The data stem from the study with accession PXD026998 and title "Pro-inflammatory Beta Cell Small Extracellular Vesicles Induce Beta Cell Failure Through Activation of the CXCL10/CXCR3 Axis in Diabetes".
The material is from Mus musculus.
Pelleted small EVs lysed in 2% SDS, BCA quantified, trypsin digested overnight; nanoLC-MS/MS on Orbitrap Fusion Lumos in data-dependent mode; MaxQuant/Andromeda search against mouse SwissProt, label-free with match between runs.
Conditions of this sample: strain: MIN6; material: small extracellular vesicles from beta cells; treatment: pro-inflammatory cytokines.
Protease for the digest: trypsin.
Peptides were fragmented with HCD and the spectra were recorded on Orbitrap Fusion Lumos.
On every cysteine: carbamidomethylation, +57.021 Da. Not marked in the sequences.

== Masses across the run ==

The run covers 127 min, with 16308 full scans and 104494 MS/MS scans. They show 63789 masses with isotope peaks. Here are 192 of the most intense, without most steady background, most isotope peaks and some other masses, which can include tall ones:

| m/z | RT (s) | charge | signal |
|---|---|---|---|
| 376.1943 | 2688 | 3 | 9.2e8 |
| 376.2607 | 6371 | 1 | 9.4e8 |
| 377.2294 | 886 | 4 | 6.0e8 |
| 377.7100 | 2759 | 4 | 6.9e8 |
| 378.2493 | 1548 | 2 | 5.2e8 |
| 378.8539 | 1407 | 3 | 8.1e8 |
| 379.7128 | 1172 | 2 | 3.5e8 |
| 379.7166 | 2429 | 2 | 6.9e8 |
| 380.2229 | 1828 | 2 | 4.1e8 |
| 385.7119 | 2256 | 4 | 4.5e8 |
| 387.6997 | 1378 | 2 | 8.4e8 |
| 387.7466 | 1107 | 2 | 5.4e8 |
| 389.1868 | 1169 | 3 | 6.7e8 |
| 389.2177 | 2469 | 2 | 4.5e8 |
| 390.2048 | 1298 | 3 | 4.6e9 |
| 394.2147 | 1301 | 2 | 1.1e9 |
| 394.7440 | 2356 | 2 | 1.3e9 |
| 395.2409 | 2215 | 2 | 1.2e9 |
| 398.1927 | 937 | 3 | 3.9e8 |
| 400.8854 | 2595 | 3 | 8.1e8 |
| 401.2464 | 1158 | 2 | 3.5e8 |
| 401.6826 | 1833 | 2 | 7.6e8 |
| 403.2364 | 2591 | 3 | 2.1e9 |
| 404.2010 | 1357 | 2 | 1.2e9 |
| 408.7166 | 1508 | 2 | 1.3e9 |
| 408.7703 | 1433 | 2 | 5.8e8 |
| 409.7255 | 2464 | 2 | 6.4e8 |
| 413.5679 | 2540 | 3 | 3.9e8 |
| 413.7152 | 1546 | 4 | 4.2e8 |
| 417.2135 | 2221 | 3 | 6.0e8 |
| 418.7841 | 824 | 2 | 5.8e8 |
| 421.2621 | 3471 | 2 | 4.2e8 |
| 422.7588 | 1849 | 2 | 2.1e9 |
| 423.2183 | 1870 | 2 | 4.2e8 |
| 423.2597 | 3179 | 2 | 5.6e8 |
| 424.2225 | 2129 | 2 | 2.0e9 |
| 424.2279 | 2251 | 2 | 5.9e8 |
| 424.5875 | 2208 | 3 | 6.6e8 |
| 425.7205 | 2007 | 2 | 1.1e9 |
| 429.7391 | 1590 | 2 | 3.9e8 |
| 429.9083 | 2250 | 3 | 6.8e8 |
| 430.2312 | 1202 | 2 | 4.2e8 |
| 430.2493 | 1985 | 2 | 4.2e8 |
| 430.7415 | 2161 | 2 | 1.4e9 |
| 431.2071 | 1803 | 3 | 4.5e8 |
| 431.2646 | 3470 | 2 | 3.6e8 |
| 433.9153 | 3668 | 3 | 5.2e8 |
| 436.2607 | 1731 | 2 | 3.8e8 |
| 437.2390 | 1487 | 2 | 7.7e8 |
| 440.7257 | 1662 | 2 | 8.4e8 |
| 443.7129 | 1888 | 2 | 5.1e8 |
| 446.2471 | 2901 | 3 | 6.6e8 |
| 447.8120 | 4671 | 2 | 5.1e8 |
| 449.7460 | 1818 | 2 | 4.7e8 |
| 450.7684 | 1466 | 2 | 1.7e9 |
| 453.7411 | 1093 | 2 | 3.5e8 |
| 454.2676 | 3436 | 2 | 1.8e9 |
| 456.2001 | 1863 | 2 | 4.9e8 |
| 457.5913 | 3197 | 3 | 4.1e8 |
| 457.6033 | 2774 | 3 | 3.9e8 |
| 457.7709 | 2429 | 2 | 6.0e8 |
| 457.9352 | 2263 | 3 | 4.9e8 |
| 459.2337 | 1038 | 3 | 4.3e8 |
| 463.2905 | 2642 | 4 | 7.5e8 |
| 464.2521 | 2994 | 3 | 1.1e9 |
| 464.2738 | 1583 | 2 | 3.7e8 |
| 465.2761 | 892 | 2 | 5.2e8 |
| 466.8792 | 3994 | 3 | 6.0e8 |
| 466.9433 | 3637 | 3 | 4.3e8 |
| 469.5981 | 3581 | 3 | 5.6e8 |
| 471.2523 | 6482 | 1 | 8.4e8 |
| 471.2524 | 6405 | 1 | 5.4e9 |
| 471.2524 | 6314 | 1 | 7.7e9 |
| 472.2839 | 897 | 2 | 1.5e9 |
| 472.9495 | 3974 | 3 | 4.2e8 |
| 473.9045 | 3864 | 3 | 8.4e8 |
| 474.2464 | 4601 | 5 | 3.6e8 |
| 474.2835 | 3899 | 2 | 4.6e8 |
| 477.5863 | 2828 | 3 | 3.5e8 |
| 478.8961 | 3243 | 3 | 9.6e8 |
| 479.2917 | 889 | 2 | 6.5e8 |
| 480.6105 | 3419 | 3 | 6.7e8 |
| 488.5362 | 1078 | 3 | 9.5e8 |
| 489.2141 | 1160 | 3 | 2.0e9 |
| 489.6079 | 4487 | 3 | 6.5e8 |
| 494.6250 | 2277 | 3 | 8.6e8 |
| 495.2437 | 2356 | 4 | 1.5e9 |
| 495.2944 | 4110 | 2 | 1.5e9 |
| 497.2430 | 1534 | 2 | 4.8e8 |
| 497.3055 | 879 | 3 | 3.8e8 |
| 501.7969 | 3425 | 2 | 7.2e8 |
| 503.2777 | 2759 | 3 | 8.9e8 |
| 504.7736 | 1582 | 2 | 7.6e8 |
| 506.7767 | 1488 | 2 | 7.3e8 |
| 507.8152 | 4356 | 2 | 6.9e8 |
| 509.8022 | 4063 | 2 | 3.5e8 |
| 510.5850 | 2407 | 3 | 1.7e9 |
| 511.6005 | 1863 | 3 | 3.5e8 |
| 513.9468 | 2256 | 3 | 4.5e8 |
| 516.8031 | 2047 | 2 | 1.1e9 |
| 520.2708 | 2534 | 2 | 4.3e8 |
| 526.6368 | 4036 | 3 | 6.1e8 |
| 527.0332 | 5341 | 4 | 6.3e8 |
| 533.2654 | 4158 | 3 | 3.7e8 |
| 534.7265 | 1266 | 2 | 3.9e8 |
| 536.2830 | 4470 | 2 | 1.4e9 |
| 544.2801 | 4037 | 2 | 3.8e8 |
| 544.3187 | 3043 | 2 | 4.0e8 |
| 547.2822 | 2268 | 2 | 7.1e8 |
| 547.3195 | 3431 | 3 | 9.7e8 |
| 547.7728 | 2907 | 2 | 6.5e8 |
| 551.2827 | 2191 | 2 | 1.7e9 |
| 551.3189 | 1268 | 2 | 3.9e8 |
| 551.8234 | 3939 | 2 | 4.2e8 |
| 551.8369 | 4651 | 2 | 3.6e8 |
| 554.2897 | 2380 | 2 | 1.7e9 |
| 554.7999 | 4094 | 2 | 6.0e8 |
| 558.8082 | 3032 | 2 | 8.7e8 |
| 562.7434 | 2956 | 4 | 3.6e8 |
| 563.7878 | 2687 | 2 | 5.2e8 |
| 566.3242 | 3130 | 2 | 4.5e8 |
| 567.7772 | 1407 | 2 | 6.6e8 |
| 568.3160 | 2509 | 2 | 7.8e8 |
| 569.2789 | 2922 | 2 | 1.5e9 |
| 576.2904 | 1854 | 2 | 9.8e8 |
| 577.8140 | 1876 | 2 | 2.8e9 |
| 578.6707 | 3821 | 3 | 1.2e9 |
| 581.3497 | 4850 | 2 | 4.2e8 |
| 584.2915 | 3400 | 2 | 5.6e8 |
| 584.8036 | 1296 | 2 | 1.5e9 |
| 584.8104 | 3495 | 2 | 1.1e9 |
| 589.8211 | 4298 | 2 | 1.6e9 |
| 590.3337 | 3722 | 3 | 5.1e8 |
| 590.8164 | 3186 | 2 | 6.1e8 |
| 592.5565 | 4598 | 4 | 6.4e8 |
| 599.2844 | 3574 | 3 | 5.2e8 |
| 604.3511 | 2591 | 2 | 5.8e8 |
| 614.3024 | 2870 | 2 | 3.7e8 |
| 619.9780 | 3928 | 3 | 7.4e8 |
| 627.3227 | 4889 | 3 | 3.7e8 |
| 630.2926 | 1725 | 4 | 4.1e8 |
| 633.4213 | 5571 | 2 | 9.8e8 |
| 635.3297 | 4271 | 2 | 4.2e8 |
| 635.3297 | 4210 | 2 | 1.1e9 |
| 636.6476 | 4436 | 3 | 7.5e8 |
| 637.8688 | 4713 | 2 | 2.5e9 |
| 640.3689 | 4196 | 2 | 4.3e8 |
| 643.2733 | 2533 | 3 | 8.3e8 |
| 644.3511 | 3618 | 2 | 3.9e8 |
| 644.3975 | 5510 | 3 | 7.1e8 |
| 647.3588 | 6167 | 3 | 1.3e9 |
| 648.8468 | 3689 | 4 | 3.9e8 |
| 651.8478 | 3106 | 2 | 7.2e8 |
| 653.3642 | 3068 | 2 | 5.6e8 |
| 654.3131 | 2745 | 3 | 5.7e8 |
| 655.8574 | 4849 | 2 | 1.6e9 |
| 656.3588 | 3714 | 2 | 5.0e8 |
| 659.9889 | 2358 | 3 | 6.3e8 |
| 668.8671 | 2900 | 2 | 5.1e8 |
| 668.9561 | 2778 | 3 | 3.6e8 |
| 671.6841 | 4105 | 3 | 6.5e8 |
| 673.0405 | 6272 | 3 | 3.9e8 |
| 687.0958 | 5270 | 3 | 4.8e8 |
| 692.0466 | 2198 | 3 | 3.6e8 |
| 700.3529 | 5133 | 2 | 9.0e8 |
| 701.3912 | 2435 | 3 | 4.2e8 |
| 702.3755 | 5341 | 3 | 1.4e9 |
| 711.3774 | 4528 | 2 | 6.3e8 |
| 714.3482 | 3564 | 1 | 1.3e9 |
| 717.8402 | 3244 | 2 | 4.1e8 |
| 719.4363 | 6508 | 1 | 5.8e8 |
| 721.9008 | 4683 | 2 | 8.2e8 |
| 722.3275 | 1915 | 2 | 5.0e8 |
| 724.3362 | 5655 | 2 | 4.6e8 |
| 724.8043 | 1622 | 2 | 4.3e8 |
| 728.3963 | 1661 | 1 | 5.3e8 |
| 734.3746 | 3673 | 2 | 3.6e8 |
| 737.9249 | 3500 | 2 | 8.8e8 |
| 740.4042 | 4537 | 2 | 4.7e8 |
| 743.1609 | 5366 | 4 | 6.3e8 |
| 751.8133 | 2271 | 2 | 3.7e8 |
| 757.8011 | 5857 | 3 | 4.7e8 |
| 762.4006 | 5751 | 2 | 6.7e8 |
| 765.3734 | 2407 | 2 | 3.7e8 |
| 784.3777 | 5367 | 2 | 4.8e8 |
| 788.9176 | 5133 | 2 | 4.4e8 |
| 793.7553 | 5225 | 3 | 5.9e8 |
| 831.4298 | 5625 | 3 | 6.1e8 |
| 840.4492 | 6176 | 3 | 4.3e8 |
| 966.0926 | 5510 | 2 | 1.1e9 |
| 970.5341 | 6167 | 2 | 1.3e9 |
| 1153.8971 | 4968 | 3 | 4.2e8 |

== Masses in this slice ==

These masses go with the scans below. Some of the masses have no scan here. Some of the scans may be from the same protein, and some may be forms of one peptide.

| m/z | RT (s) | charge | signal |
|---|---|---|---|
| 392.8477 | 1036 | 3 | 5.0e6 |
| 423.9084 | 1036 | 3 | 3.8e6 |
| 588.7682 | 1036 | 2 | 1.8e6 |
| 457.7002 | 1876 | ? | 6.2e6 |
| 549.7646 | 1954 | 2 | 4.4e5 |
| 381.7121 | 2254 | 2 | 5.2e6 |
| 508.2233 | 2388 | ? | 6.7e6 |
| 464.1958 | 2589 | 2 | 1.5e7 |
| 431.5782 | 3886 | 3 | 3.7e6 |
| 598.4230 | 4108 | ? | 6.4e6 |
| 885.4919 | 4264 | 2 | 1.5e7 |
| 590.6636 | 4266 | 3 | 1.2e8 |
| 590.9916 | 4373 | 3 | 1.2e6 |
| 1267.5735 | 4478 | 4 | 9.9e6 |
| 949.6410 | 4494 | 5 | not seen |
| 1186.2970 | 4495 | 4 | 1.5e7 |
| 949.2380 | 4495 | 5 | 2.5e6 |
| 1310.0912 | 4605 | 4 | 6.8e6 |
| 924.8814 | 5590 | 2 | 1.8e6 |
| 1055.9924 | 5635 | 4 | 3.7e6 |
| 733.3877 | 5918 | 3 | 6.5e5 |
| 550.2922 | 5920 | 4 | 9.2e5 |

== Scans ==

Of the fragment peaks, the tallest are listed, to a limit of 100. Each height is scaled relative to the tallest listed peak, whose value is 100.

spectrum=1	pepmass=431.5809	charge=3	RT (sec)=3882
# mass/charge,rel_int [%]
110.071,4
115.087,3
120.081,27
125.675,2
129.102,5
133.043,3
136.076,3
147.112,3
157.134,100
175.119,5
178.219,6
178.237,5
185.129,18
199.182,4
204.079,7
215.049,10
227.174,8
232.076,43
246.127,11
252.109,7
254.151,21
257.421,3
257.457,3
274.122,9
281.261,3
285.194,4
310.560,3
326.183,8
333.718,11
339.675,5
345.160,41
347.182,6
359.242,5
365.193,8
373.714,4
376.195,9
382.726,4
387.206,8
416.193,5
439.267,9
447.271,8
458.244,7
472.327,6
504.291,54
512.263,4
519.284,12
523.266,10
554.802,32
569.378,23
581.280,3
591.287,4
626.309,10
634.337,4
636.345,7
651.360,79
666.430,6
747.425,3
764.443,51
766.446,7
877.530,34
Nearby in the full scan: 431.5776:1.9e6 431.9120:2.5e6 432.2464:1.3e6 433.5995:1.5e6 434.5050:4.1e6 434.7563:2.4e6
Marked peaks:
ion	m/z
y1+	147.112
y4+	447.271
y5+	504.291
y6+	651.360
y6++	326.183
y7+	764.443
y7++	382.726
y8+	877.530
y8++	439.267
y9++	519.284
y10++	554.802
b2+	185.129
b4+	416.193
y1-H2O+	129.102
y6-NH3+	634.337
y7-NH3+	747.425
a2+	157.134
int(LL-CO)	199.182
int(AC-CO)	204.079
int(LL)	227.174
int(AC)	232.076
int(CL-CO)	246.127
int(CL)	274.122
int(IAC)	345.160
int(CLL)	387.206
int(IACL)	458.244
imm F	120.081
imm C(cam)	133.043
Call: AIACLLFGGSRK (90%)
Protein: DNA replication licensing factor MCM5 (Mcm5, P49718)

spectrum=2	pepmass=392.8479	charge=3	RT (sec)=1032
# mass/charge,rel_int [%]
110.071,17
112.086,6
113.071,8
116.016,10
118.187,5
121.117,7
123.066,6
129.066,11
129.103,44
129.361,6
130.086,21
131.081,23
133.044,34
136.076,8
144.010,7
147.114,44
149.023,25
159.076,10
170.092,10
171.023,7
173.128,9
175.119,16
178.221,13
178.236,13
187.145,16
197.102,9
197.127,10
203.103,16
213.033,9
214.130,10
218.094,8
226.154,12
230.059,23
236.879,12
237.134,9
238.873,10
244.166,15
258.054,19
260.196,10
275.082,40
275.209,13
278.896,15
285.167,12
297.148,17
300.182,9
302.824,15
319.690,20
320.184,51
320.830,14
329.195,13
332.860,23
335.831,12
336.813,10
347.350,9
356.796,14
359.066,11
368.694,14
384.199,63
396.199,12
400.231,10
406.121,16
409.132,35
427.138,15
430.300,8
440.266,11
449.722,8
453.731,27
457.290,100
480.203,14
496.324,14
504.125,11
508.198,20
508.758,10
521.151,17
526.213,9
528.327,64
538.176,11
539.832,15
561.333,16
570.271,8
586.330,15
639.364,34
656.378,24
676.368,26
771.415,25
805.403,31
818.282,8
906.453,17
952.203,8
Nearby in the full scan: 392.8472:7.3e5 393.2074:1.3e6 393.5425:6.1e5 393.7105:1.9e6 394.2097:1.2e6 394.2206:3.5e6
Marked peaks:
ion	m/z
y1+	147.114
y2+	244.166
y4+	457.290
y5+	528.327
y7+	771.415
y9++	508.758
b2+	275.082
b3+	406.121
b4+	521.151
y1-H2O+	129.103
y1-NH3+	130.086
y2-H2O+	226.154
y4-NH3+	440.266
y6-NH3+	639.364
y6-NH3++	320.184
b2-NH3+	258.054
b4-NH3+	504.125
a1+	133.044
int(AGR)	285.167
imm R-NH3	112.086
Call: CNMDQAGRPK (99%)
Protein: DNA replication licensing factor MCM5 (Mcm5, P49718)

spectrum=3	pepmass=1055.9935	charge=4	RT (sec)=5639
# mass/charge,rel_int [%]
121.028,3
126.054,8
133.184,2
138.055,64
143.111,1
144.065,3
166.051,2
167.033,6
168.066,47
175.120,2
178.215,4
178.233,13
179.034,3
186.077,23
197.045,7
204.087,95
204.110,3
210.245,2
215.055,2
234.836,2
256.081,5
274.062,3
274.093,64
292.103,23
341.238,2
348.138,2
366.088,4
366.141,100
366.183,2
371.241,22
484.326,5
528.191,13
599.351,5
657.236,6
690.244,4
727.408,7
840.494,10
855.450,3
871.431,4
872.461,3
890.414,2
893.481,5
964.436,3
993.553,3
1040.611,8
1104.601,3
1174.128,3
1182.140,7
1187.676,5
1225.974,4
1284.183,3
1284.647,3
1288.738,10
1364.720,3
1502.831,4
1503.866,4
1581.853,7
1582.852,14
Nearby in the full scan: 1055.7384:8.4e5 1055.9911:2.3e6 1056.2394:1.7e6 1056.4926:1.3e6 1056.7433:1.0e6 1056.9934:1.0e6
Marked peaks:
ion	m/z
y1+	175.120
y3+	371.241
y4+	484.326
y5+	599.351
y6+	727.408
y7+	840.494
y9+	1040.611
y10+	1187.676
y11+	1288.738
b8+	872.461
b8-NH3+	855.450
ox HexNAc fragment	138.055
ox HexNAc fragment	144.065
ox HexNAc-2H2O	168.066
ox HexNAc-H2O	186.077
ox HexNAc	204.087
ox HexHexNAc	366.141
ox Hex2HexNAc	528.191
Y1++	1182.140
Y3++	1364.720
Call: VTNETLTLTFTVLQDIPVR with an N-glycan of about 2061 Da, composition not settled (90%)

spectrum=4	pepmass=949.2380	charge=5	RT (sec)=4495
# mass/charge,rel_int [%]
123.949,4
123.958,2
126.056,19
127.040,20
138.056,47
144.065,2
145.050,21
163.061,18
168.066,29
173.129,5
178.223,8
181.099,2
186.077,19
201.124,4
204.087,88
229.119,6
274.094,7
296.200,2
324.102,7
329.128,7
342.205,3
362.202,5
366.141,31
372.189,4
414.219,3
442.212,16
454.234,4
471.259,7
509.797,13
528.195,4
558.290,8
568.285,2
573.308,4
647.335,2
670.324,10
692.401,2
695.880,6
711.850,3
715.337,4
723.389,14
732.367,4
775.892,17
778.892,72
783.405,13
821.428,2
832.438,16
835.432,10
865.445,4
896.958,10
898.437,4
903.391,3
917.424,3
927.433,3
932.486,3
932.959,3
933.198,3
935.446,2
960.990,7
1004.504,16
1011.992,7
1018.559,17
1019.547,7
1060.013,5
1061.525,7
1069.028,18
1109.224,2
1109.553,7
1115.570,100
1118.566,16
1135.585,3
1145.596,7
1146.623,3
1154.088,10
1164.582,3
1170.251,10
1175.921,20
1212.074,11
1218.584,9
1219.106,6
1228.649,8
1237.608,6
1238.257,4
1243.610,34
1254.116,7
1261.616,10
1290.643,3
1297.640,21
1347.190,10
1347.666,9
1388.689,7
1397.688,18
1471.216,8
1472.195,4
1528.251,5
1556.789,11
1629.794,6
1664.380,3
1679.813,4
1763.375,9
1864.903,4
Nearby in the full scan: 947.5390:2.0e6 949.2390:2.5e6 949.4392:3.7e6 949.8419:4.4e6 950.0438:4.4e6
Marked peaks:
ion	m/z
y6+	723.389
y6++	362.202
y9++	509.797
y13++	695.880
y14++	775.892
y15++	832.438
y16++	896.958
y17++	960.990
y18++	1004.504
y19++	1069.028
y20++	1118.566
y21++	1154.088
y22++	1218.584
y23++	1254.116
y24++	1297.640
y25++	1347.190
y25+++	898.437
y26++	1397.688
y27++	1471.216
y28++	1528.251
y31+++	1109.224
b2+	201.124
b4+	372.189
b5+	471.259
b7+	732.367
b9+	932.486
b13+	1290.643
y19-H2O++	1060.013
y20-H2O++	1109.553
y26-H2O++	1388.689
b5-NH3+	454.234
b7-NH3+	715.337
a2+	173.129
ox HexNAc fragment	138.056
ox HexNAc fragment	144.065
ox HexNAc-2H2O	168.066
ox HexNAc-H2O	186.077
ox HexNAc	204.087
ox HexHexNAc	366.141
ox Hex2HexNAc	528.195
Y1++++	932.959
Y0+++	1175.921
Y1+++	1243.610
Y0++	1763.375
Y1++	1864.903
int(VE)	229.119
int(VPV)	296.200
Call: SLGNVN[+1216.4229]FTVSAEAVESQELCGSEVPVVPEHGRK (90%)

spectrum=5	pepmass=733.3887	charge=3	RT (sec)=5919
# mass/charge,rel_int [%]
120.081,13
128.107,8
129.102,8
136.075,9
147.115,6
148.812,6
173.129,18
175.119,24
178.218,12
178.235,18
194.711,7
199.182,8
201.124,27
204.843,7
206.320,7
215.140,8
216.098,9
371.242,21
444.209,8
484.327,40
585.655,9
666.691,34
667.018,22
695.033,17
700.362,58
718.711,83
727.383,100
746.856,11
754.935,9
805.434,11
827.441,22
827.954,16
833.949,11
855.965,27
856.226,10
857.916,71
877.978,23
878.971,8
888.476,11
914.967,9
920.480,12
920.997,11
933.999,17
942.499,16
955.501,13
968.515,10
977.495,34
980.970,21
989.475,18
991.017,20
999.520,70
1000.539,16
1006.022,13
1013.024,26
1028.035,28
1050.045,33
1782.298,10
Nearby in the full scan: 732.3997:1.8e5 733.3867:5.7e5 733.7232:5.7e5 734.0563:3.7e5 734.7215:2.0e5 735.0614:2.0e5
Marked peaks:
ion	m/z
y1+	175.119
y3+	371.242
y4+	484.327
y14++	827.441
y15++	877.978
y16++	942.499
y17++	999.520
y18++	1050.045
y18+++	700.362
b2+	201.124
b4+	444.209
y17-NH3++	991.017
b9-H2O+	955.501
a2+	173.129
precursor-H2O+++	727.383
int(TL)	215.140
int(TN)	216.098
imm F	120.081
Call: VTNETLTLTFTVLQDIPVR with a calcium ion in place of two protons (+37.947 Da) (unlocalised) (90%)

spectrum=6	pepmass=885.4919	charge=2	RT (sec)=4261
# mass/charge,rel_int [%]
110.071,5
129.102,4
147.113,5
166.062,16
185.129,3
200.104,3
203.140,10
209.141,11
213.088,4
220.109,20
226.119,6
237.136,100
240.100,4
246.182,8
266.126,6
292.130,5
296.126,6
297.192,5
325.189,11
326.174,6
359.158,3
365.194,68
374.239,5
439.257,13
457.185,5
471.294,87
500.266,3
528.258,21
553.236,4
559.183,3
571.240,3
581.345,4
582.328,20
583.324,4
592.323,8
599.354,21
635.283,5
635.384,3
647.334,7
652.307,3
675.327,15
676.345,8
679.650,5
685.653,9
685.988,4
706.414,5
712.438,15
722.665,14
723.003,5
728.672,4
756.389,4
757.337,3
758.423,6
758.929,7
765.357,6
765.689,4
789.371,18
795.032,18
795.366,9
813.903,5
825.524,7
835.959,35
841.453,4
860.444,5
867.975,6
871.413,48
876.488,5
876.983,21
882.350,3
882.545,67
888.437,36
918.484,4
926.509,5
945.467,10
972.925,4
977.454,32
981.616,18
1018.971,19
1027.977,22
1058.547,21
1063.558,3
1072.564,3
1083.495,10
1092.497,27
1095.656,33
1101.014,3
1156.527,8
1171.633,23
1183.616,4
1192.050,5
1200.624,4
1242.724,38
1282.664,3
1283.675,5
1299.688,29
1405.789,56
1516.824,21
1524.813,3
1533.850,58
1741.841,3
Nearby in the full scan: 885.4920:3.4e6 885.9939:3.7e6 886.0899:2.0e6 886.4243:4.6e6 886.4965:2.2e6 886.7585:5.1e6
Marked peaks:
ion	m/z
y1+	147.113
y2+	246.182
y4+	374.239
y5+	471.294
y6+	599.354
y7+	712.438
y8+	825.524
y9+	882.545
y10+	981.616
y11+	1095.656
y12+	1242.724
y13+	1405.789
y14+	1533.850
y15++	835.959
b2+	237.136
b3+	365.194
b4+	528.258
b5+	675.327
b6+	789.371
b7+	888.437
b8+	945.467
b9+	1058.547
b10+	1171.633
b11+	1299.688
b14+	1524.813
y1-H2O+	129.102
y6-NH3+	582.328
y14-NH3+	1516.824
b7-NH3+	871.413
b11-NH3+	1282.664
a2+	209.141
a4+	500.266
a5+	647.334
a7+	860.444
precursor-H2O++	876.488
precursor-NH3++	876.983
int(QP)	226.119
int(HQ)	266.126
int(QY)	292.130
int(PGAV)	325.189
imm H	110.071
Call: VHQYFNVGLIQPGAVK (99%)

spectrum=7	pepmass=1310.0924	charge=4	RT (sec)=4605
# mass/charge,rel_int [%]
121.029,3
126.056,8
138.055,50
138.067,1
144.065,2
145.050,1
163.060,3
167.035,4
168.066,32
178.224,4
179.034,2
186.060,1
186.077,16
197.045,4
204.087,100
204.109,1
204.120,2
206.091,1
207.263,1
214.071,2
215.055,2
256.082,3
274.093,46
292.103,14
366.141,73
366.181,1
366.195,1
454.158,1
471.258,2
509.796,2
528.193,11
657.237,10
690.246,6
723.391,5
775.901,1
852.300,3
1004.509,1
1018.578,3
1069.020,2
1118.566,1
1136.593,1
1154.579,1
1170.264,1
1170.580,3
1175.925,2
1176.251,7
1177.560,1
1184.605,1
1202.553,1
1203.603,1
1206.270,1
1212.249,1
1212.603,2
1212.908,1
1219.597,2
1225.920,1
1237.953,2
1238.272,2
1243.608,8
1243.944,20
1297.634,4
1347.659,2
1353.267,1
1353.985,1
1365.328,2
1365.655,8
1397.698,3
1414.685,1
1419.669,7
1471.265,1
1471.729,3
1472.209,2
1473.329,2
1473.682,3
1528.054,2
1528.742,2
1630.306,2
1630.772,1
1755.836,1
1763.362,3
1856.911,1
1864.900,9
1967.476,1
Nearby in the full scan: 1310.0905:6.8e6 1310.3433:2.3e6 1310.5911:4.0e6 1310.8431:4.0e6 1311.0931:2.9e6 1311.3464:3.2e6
Marked peaks:
ion	m/z
y6+	723.391
y9+	1018.578
y9++	509.796
y14++	775.901
y18++	1004.509
y19++	1069.020
y20++	1118.566
y24++	1297.634
y26++	1397.698
b5+	471.258
b12+	1219.597
b12-NH3+	1202.553
ox HexNAc fragment	138.055
ox HexNAc fragment	144.065
ox HexNAc-2H2O	168.066
ox HexNAc-H2O	186.077
ox HexNAc	204.087
ox NeuAc-H2O	274.093
ox NeuAc	292.103
ox HexHexNAc	366.141
ox Hex2HexNAc	528.193
ox HexHexNAcNeuAc	657.237
Y0+++	1175.925
Y1+++	1243.608
Y3+++	1365.328
Y0++	1763.362
Y1++	1864.900
Y0+++ M+1	1176.251
Y1+++ M+1	1243.944
Y3+++ M+1	1365.655
Call: SLGNVN[+1710.5977]FTVSAEAVESQELCGSEVPVVPEHGRK selected as M+1 (90%)

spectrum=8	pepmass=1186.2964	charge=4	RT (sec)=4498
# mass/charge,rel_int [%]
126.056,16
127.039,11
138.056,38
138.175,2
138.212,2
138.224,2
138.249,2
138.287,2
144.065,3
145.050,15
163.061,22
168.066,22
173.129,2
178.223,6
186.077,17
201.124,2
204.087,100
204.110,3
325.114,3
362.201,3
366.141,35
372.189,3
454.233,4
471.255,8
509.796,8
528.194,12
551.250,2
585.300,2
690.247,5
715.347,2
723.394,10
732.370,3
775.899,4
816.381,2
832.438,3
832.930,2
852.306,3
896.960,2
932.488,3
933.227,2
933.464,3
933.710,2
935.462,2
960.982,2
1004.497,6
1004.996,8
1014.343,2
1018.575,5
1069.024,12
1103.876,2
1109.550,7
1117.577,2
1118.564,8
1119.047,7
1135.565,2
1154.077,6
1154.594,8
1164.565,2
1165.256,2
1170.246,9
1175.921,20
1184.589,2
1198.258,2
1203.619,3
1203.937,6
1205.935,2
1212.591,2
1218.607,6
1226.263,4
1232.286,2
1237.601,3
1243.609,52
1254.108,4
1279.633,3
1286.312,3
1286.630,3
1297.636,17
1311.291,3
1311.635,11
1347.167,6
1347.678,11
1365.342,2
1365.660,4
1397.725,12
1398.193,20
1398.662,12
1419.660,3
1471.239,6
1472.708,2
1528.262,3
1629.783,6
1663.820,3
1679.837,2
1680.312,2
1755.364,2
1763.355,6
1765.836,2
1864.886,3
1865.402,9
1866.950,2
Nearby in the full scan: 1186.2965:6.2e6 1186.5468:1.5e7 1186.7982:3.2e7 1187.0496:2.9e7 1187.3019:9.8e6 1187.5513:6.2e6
Marked peaks:
ion	m/z
y6+	723.394
y6++	362.201
y9+	1018.575
y9++	509.796
y14++	775.899
y15++	832.438
y16++	896.960
y17++	960.982
y18++	1004.497
y19++	1069.024
y20++	1118.564
y21++	1154.077
y22++	1218.607
y23++	1254.108
y24++	1297.636
y25++	1347.167
y27++	1471.239
y28++	1528.262
b2+	201.124
b4+	372.189
b5+	471.255
b6+	585.300
b7+	732.370
b9+	932.488
y20-H2O++	1109.550
b5-NH3+	454.233
b7-NH3+	715.347
b8-NH3+	816.381
a2+	173.129
ox HexNAc fragment	138.056
ox HexNAc fragment	144.065
ox HexNAc-2H2O	168.066
ox HexNAc-H2O	186.077
ox HexNAc	204.087
ox HexHexNAc	366.141
ox Hex2HexNAc	528.194
Y0+++	1175.921
Y1+++	1243.609
Y2+++	1311.291
Y3+++	1365.342
Y0++	1763.355
Y1++	1864.886
y18++ M+1	1004.996
Y2+++ M+1	1311.635
y25++ M+1	1347.678
Y1++ M+1	1865.402
Call: SLGNVN[+1216.4229]FTVSAEAVESQELCGSEVPVVPEHGRK (90%)

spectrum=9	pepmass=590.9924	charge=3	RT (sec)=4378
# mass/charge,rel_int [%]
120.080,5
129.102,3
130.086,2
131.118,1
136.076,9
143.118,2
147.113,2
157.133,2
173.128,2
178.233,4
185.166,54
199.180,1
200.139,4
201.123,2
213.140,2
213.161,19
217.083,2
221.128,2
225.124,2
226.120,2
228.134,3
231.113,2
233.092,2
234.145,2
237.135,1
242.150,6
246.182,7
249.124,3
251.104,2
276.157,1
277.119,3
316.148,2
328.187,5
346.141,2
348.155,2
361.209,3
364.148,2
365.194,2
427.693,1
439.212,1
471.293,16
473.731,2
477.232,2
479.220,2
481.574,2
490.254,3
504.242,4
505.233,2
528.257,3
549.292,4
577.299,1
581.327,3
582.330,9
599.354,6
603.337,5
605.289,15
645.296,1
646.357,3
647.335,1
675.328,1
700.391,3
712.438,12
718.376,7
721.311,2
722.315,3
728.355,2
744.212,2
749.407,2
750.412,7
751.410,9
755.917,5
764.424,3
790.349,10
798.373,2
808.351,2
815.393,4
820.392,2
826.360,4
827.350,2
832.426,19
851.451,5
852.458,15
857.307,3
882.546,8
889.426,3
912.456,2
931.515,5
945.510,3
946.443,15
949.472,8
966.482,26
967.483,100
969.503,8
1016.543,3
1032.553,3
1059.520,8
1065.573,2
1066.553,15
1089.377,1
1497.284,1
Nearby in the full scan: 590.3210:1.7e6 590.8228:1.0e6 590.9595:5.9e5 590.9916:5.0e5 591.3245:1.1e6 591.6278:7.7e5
Relative to scan 6, this peptide measures about 0.99 Da heavier. Recurring here: that scan's b4+, b5+, y1+, y2+, y5+, y6+, y7+ and y9+. Moved by the same mass: scan 6's b6+ to 790.349, b7+ to 889.426, b8+ to 946.443, b9+ to 1059.520.
Marked peaks:
ion	m/z
y1+	147.113
y2+	246.182
y5+	471.293
y6+	599.354
y7+	712.438
y9+	882.546
b2+	237.135
b3+	365.194
b4+	528.257
b5+	675.328
b6+	790.349
b7+	889.426
b8+	946.443
b8++	473.731
b9+	1059.520
y1-H2O+	129.102
y1-NH3+	130.086
y6-NH3+	582.330
a5+	647.335
int(PGA)	226.120
int(GAV)	228.134
imm F	120.080
imm Y	136.076
Call: VHQYFN[+0.9840]VGLIQPGAVK (99%)

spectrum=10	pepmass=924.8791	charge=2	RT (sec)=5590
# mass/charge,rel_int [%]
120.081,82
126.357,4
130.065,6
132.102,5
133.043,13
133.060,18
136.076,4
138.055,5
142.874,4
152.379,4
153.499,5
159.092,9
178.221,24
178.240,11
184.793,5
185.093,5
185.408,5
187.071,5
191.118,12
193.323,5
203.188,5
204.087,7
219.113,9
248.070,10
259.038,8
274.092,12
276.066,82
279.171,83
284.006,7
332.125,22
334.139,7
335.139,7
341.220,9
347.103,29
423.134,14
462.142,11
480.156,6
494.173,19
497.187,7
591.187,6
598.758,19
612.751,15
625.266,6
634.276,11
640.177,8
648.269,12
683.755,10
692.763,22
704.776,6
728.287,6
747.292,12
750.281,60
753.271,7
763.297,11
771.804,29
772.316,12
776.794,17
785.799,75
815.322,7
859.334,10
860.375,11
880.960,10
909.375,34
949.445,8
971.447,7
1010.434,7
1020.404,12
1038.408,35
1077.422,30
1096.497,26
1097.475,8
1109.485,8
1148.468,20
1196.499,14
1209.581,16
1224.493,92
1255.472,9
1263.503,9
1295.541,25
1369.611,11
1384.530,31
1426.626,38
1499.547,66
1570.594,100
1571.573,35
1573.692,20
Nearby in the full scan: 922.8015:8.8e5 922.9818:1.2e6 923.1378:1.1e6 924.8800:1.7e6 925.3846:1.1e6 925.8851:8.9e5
Marked peaks:
ion	m/z
y1+	132.102
y2+	279.171
y5+	625.266
y8+	1096.497
y9+	1209.581
y10+	1369.611
y11+	1426.626
y12+	1573.692
b2+	276.066
b3+	423.134
b4+	480.156
b6+	753.271
b7+	909.375
b8+	1038.408
b9+	1224.493
b9++	612.751
b10+	1384.530
b10++	692.763
b11+	1499.547
b11++	750.281
b12+	1570.594
b12++	785.799
b13++	859.334
b4-H2O+	462.142
b8-H2O+	1020.404
b10-H2O++	683.755
b12-H2O++	776.794
a2+	248.070
a9+	1196.499
int(DA)	187.071
int(AF-CO)	191.118
int(AF)	219.113
int(DAF)	334.139
int(CDA)	347.103
int(CDAF)	494.173
int(EWCD)	591.187
imm F	120.081
imm C(cam)	133.043
imm W	159.092
Call: DCFGCLREWCDAFL (99%)
Protein: Barrier-to-autointegration factor (Banf1, O54962)

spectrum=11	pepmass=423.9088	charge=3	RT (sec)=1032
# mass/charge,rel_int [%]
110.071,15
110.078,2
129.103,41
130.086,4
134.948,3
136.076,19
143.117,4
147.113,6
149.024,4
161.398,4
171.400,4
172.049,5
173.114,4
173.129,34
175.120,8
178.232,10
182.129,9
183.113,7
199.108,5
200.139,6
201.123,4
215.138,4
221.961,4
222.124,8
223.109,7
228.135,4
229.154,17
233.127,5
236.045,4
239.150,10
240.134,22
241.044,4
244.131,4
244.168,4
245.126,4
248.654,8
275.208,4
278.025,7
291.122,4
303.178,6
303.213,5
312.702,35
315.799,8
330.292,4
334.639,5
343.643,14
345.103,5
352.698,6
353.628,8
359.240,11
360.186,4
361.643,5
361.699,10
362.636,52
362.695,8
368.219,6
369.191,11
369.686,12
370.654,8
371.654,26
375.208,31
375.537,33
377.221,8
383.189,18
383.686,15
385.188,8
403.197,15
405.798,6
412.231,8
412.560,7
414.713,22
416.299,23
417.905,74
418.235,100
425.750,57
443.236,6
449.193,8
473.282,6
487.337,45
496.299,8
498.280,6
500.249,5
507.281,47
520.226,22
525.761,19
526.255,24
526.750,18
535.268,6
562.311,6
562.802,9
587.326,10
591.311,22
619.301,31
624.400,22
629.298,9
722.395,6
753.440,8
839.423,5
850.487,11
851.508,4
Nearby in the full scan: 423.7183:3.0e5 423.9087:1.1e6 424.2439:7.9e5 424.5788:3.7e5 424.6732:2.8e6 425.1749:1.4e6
Marked peaks:
ion	m/z
y1+	147.113
y2+	303.213
y3+	416.299
y4+	487.337
y4++	244.168
y5+	624.400
y5++	312.702
y6+	753.440
y6++	377.221
y7+	850.487
y7++	425.750
y8++	507.281
b9++	562.311
y1-H2O+	129.103
y1-NH3+	130.086
y3-NH3++	200.139
y6-H2O++	368.219
y8-H2O++	498.280
b2-H2O+	239.150
b2-NH3+	240.134
b3-NH3+	403.197
b4-NH3+	500.249
b5-NH3+	629.298
b6-H2O++	383.189
b6-NH3++	383.686
precursor-H2O+++	417.905
precursor-NH3+++	418.235
imm H	110.071
imm Y	136.076
Call: QKYPEHAIRK (99%)
Protein: DNA replication licensing factor MCM5 (Mcm5, P49718)

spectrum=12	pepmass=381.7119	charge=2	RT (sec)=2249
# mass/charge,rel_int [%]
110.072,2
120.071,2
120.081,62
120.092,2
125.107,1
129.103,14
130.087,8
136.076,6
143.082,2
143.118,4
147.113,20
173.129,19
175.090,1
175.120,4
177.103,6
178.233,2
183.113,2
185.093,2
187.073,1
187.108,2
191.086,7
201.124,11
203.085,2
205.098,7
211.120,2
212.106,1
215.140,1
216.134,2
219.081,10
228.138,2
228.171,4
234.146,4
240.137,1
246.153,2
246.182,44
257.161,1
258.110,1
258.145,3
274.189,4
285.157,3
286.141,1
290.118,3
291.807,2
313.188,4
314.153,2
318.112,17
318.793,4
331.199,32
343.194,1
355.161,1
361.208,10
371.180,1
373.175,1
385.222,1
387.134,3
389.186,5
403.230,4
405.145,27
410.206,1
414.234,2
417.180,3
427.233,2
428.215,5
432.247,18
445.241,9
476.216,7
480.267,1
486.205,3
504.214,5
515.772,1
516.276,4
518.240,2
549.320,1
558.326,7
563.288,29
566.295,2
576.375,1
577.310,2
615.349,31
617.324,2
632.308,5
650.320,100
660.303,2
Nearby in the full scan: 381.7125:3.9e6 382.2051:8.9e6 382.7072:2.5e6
Marked peaks:
ion	m/z
y1+	147.113
y2+	234.146
y3+	331.199
y4+	445.241
y5+	558.326
y6+	615.349
b2+	205.098
y1-H2O+	129.103
y1-NH3+	130.087
y2-H2O+	216.134
y3-H2O+	313.188
y4-H2O+	427.233
y4-NH3+	428.215
a2+	177.103
int(GLN)	285.157
imm F	120.081
Call: FGLNPSK (99%)
Protein: DNA replication licensing factor MCM5 (Mcm5, P49718)

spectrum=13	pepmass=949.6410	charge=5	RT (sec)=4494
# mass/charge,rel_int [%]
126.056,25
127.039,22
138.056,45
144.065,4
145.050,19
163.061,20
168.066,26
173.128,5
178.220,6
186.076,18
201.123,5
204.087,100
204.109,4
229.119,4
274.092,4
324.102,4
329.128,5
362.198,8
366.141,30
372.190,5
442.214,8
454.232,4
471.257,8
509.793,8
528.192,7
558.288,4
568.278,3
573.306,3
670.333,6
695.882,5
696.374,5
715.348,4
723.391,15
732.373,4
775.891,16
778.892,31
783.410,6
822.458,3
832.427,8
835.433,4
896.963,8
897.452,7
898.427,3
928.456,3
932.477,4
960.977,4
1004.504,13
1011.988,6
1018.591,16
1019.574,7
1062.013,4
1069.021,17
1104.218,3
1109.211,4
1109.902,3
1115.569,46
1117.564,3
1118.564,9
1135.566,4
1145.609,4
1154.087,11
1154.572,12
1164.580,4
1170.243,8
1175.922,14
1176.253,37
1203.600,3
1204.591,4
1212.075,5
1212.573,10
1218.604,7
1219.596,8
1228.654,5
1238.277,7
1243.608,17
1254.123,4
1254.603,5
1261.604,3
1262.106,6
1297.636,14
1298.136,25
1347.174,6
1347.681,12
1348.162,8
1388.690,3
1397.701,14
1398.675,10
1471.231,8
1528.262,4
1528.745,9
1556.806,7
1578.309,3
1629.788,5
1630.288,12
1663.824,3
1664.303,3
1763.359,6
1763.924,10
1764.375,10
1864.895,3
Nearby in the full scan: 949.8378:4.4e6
Marked peaks:
ion	m/z
y6+	723.391
y6++	362.198
y7+	822.458
y9+	1018.591
y9++	509.793
y13++	695.882
y14++	775.891
y15++	832.427
y16++	896.963
y17++	960.977
y18++	1004.504
y19++	1069.021
y20++	1118.564
y21++	1154.087
y22++	1218.604
y23++	1254.123
y24++	1297.636
y25++	1347.174
y25+++	898.427
y26++	1397.701
y27++	1471.231
y28++	1528.262
y31+++	1109.211
b2+	201.123
b4+	372.190
b5+	471.257
b7+	732.373
b9+	932.477
b12+	1219.596
y26-H2O++	1388.690
b5-NH3+	454.232
b6-NH3+	568.278
b7-NH3+	715.348
a2+	173.128
ox HexNAc fragment	138.056
ox HexNAc fragment	144.065
ox HexNAc-2H2O	168.066
ox HexNAc-H2O	186.076
ox HexNAc	204.087
ox HexHexNAc	366.141
ox Hex2HexNAc	528.192
Y0+++	1175.922
Y1+++	1243.608
Y0++	1763.359
Y1++	1864.895
int(VE)	229.119
Y0+++ M+1	1176.253
y24++ M+1	1298.136
y25++ M+1	1347.681
Call: SLGNVN[+1216.4229]FTVSAEAVESQELCGSEVPVVPEHGRK selected as M+2 (90%)

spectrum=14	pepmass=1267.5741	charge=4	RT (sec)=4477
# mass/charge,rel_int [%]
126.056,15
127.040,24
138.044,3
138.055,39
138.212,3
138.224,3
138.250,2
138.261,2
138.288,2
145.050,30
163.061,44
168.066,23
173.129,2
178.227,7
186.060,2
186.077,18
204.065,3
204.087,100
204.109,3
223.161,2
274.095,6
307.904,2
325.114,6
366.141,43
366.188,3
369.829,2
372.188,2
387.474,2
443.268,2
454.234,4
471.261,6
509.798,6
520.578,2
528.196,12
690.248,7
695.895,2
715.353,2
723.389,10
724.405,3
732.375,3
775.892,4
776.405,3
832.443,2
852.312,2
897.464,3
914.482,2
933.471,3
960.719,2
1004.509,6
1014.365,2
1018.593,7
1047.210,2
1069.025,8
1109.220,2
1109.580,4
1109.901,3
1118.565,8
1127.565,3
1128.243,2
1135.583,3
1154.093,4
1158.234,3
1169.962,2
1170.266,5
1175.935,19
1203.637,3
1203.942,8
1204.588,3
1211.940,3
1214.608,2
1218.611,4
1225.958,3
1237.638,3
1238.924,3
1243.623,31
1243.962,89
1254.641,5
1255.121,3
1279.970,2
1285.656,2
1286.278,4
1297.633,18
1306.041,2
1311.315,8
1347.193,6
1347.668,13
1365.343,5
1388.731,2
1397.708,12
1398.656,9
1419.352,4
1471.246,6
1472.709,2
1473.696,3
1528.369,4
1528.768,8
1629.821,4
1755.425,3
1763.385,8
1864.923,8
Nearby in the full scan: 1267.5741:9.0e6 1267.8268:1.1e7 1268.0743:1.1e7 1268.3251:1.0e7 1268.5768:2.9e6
Marked peaks:
ion	m/z
y6+	723.389
y9+	1018.593
y9++	509.798
y14++	775.892
y15++	832.443
y18++	1004.509
y19++	1069.025
y20++	1118.565
y21++	1154.093
y22++	1218.611
y24++	1297.633
y26++	1397.708
y27++	1471.246
y31+++	1109.220
b4+	372.188
b5+	471.261
b7+	732.375
b5-NH3+	454.234
b7-NH3+	715.353
b9-H2O+	914.482
a2+	173.129
a5+	443.268
ox HexNAc fragment	138.055
ox HexNAc-2H2O	168.066
ox HexNAc-H2O	186.077
ox HexNAc	204.087
ox HexHexNAc	366.141
ox Hex2HexNAc	528.196
Y0+++	1175.935
Y1+++	1243.623
Y2+++	1311.315
Y3+++	1365.343
Y4+++	1419.352
Y0++	1763.385
Y1++	1864.923
Y1+++ M+1	1243.962
Call: SLGNVN[+1540.5285]FTVSAEAVESQELCGSEVPVVPEHGRK selected as M+1 (90%)

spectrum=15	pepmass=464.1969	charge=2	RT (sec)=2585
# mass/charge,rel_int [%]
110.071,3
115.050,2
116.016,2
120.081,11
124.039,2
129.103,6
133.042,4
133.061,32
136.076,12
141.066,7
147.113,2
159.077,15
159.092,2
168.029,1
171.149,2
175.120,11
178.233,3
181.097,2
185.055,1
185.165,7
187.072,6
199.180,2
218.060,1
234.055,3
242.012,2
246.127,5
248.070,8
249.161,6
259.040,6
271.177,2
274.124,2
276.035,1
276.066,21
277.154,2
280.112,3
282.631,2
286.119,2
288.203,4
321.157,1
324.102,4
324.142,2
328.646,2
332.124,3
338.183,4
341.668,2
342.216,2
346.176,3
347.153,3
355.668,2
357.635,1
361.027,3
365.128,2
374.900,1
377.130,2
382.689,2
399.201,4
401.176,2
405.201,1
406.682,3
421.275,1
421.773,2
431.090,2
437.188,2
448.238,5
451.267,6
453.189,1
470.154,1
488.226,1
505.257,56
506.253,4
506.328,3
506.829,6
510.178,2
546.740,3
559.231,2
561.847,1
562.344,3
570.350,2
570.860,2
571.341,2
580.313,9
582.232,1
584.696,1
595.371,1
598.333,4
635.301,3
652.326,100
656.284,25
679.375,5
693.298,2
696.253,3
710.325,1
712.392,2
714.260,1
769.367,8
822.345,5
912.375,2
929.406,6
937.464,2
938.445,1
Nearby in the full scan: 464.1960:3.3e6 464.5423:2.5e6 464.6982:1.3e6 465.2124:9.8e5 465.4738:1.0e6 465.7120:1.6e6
Compared with scan 10, this peptide measures about 921.36 Da lighter. Shared peaks include scan 10's b2+. Moved by the same mass: that scan's y10+ to 448.238 (y3+ here), y11+ to 505.257 (y4+ here), y12+ to 652.326 (y5+ here).
Marked peaks:
ion	m/z
y1+	175.120
y2+	288.203
y3+	448.238
y4+	505.257
y5+	652.326
y6++	406.682
b2+	276.066
y2-NH3+	271.177
y4-NH3+	488.226
y5-NH3+	635.301
a2+	248.070
int(GC)	218.060
int(CL-CO)	246.127
int(CL)	274.124
int(CFG)	365.128
imm F	120.081
imm C(cam)	133.042
Call: DCFGCLR (99%)
Protein: Barrier-to-autointegration factor (Banf1, O54962)

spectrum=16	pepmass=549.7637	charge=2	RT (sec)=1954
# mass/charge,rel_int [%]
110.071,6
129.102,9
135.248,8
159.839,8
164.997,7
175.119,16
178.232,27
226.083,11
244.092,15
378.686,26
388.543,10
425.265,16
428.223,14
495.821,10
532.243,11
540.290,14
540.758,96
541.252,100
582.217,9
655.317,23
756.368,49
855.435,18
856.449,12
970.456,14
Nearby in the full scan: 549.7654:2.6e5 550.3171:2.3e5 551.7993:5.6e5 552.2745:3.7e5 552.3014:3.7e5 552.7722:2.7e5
Marked peaks:
ion	m/z
y1+	175.119
y3+	425.265
y4+	540.290
y5+	655.317
y6+	756.368
y6++	378.686
y7+	855.435
y7++	428.223
y8+	970.456
b2+	244.092
b2-H2O+	226.083
precursor-H2O++	540.758
precursor-NH3++	541.252
imm H	110.071
Call: QDVTDDHIR (99%)

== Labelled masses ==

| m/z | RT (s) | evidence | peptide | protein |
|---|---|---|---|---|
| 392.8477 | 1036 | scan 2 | CNMDQAGRPK | Mcm5 |
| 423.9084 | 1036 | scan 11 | QKYPEHAIRK | Mcm5 |
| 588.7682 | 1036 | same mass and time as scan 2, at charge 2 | CNMDQAGRPK | Mcm5 |
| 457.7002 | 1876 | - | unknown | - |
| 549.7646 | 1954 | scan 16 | QDVTDDHIR | - |
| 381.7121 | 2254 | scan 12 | FGLNPSK | Mcm5 |
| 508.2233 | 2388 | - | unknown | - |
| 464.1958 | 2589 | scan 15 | DCFGCLR | Banf1 |
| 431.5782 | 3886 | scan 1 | AIACLLFGGSRK | Mcm5 |
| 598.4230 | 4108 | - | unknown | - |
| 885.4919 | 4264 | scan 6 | VHQYFNVGLIQPGAVK | - |
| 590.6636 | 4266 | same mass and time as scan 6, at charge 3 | VHQYFNVGLIQPGAVK | - |
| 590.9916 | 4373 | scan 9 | VHQYFN[+0.9840]VGLIQPGAVK | - |
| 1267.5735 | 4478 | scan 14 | SLGNVN[+1540.5285]FTVSAEAVESQELCGSEVPVVPEHGRK selected as M+1 | - |
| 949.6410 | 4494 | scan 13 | SLGNVN[+1216.4229]FTVSAEAVESQELCGSEVPVVPEHGRK selected as M+2 | - |
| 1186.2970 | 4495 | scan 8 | SLGNVN[+1216.4229]FTVSAEAVESQELCGSEVPVVPEHGRK | - |
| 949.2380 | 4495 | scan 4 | SLGNVN[+1216.4229]FTVSAEAVESQELCGSEVPVVPEHGRK | - |
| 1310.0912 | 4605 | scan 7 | SLGNVN[+1710.5977]FTVSAEAVESQELCGSEVPVVPEHGRK selected as M+1 | - |
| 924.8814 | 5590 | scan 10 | DCFGCLREWCDAFL | Banf1 |
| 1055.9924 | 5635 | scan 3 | VTNETLTLTFTVLQDIPVR carrying about 2061 Da of N-glycan of unsettled composition | - |
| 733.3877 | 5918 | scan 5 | VTNETLTLTFTVLQDIPVR with a calcium ion in place of two protons (+37.947 Da); the site is not settled | - |
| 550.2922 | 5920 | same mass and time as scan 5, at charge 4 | VTNETLTLTFTVLQDIPVR with a calcium ion in place of two protons (+37.947 Da) (unlocalised) | - |

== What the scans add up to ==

- Scans 1, 2, 11 and 12: 4 peptides of DNA replication licensing factor MCM5 (Mcm5, P49718). These scans cover residues 197-206, 274-280, 352-363 and 701-710 of its 734 residues.
- Scans 10 and 15: 2 peptides of Barrier-to-autointegration factor (Banf1, O54962). These scans cover residues 76-89 of its 89 residues.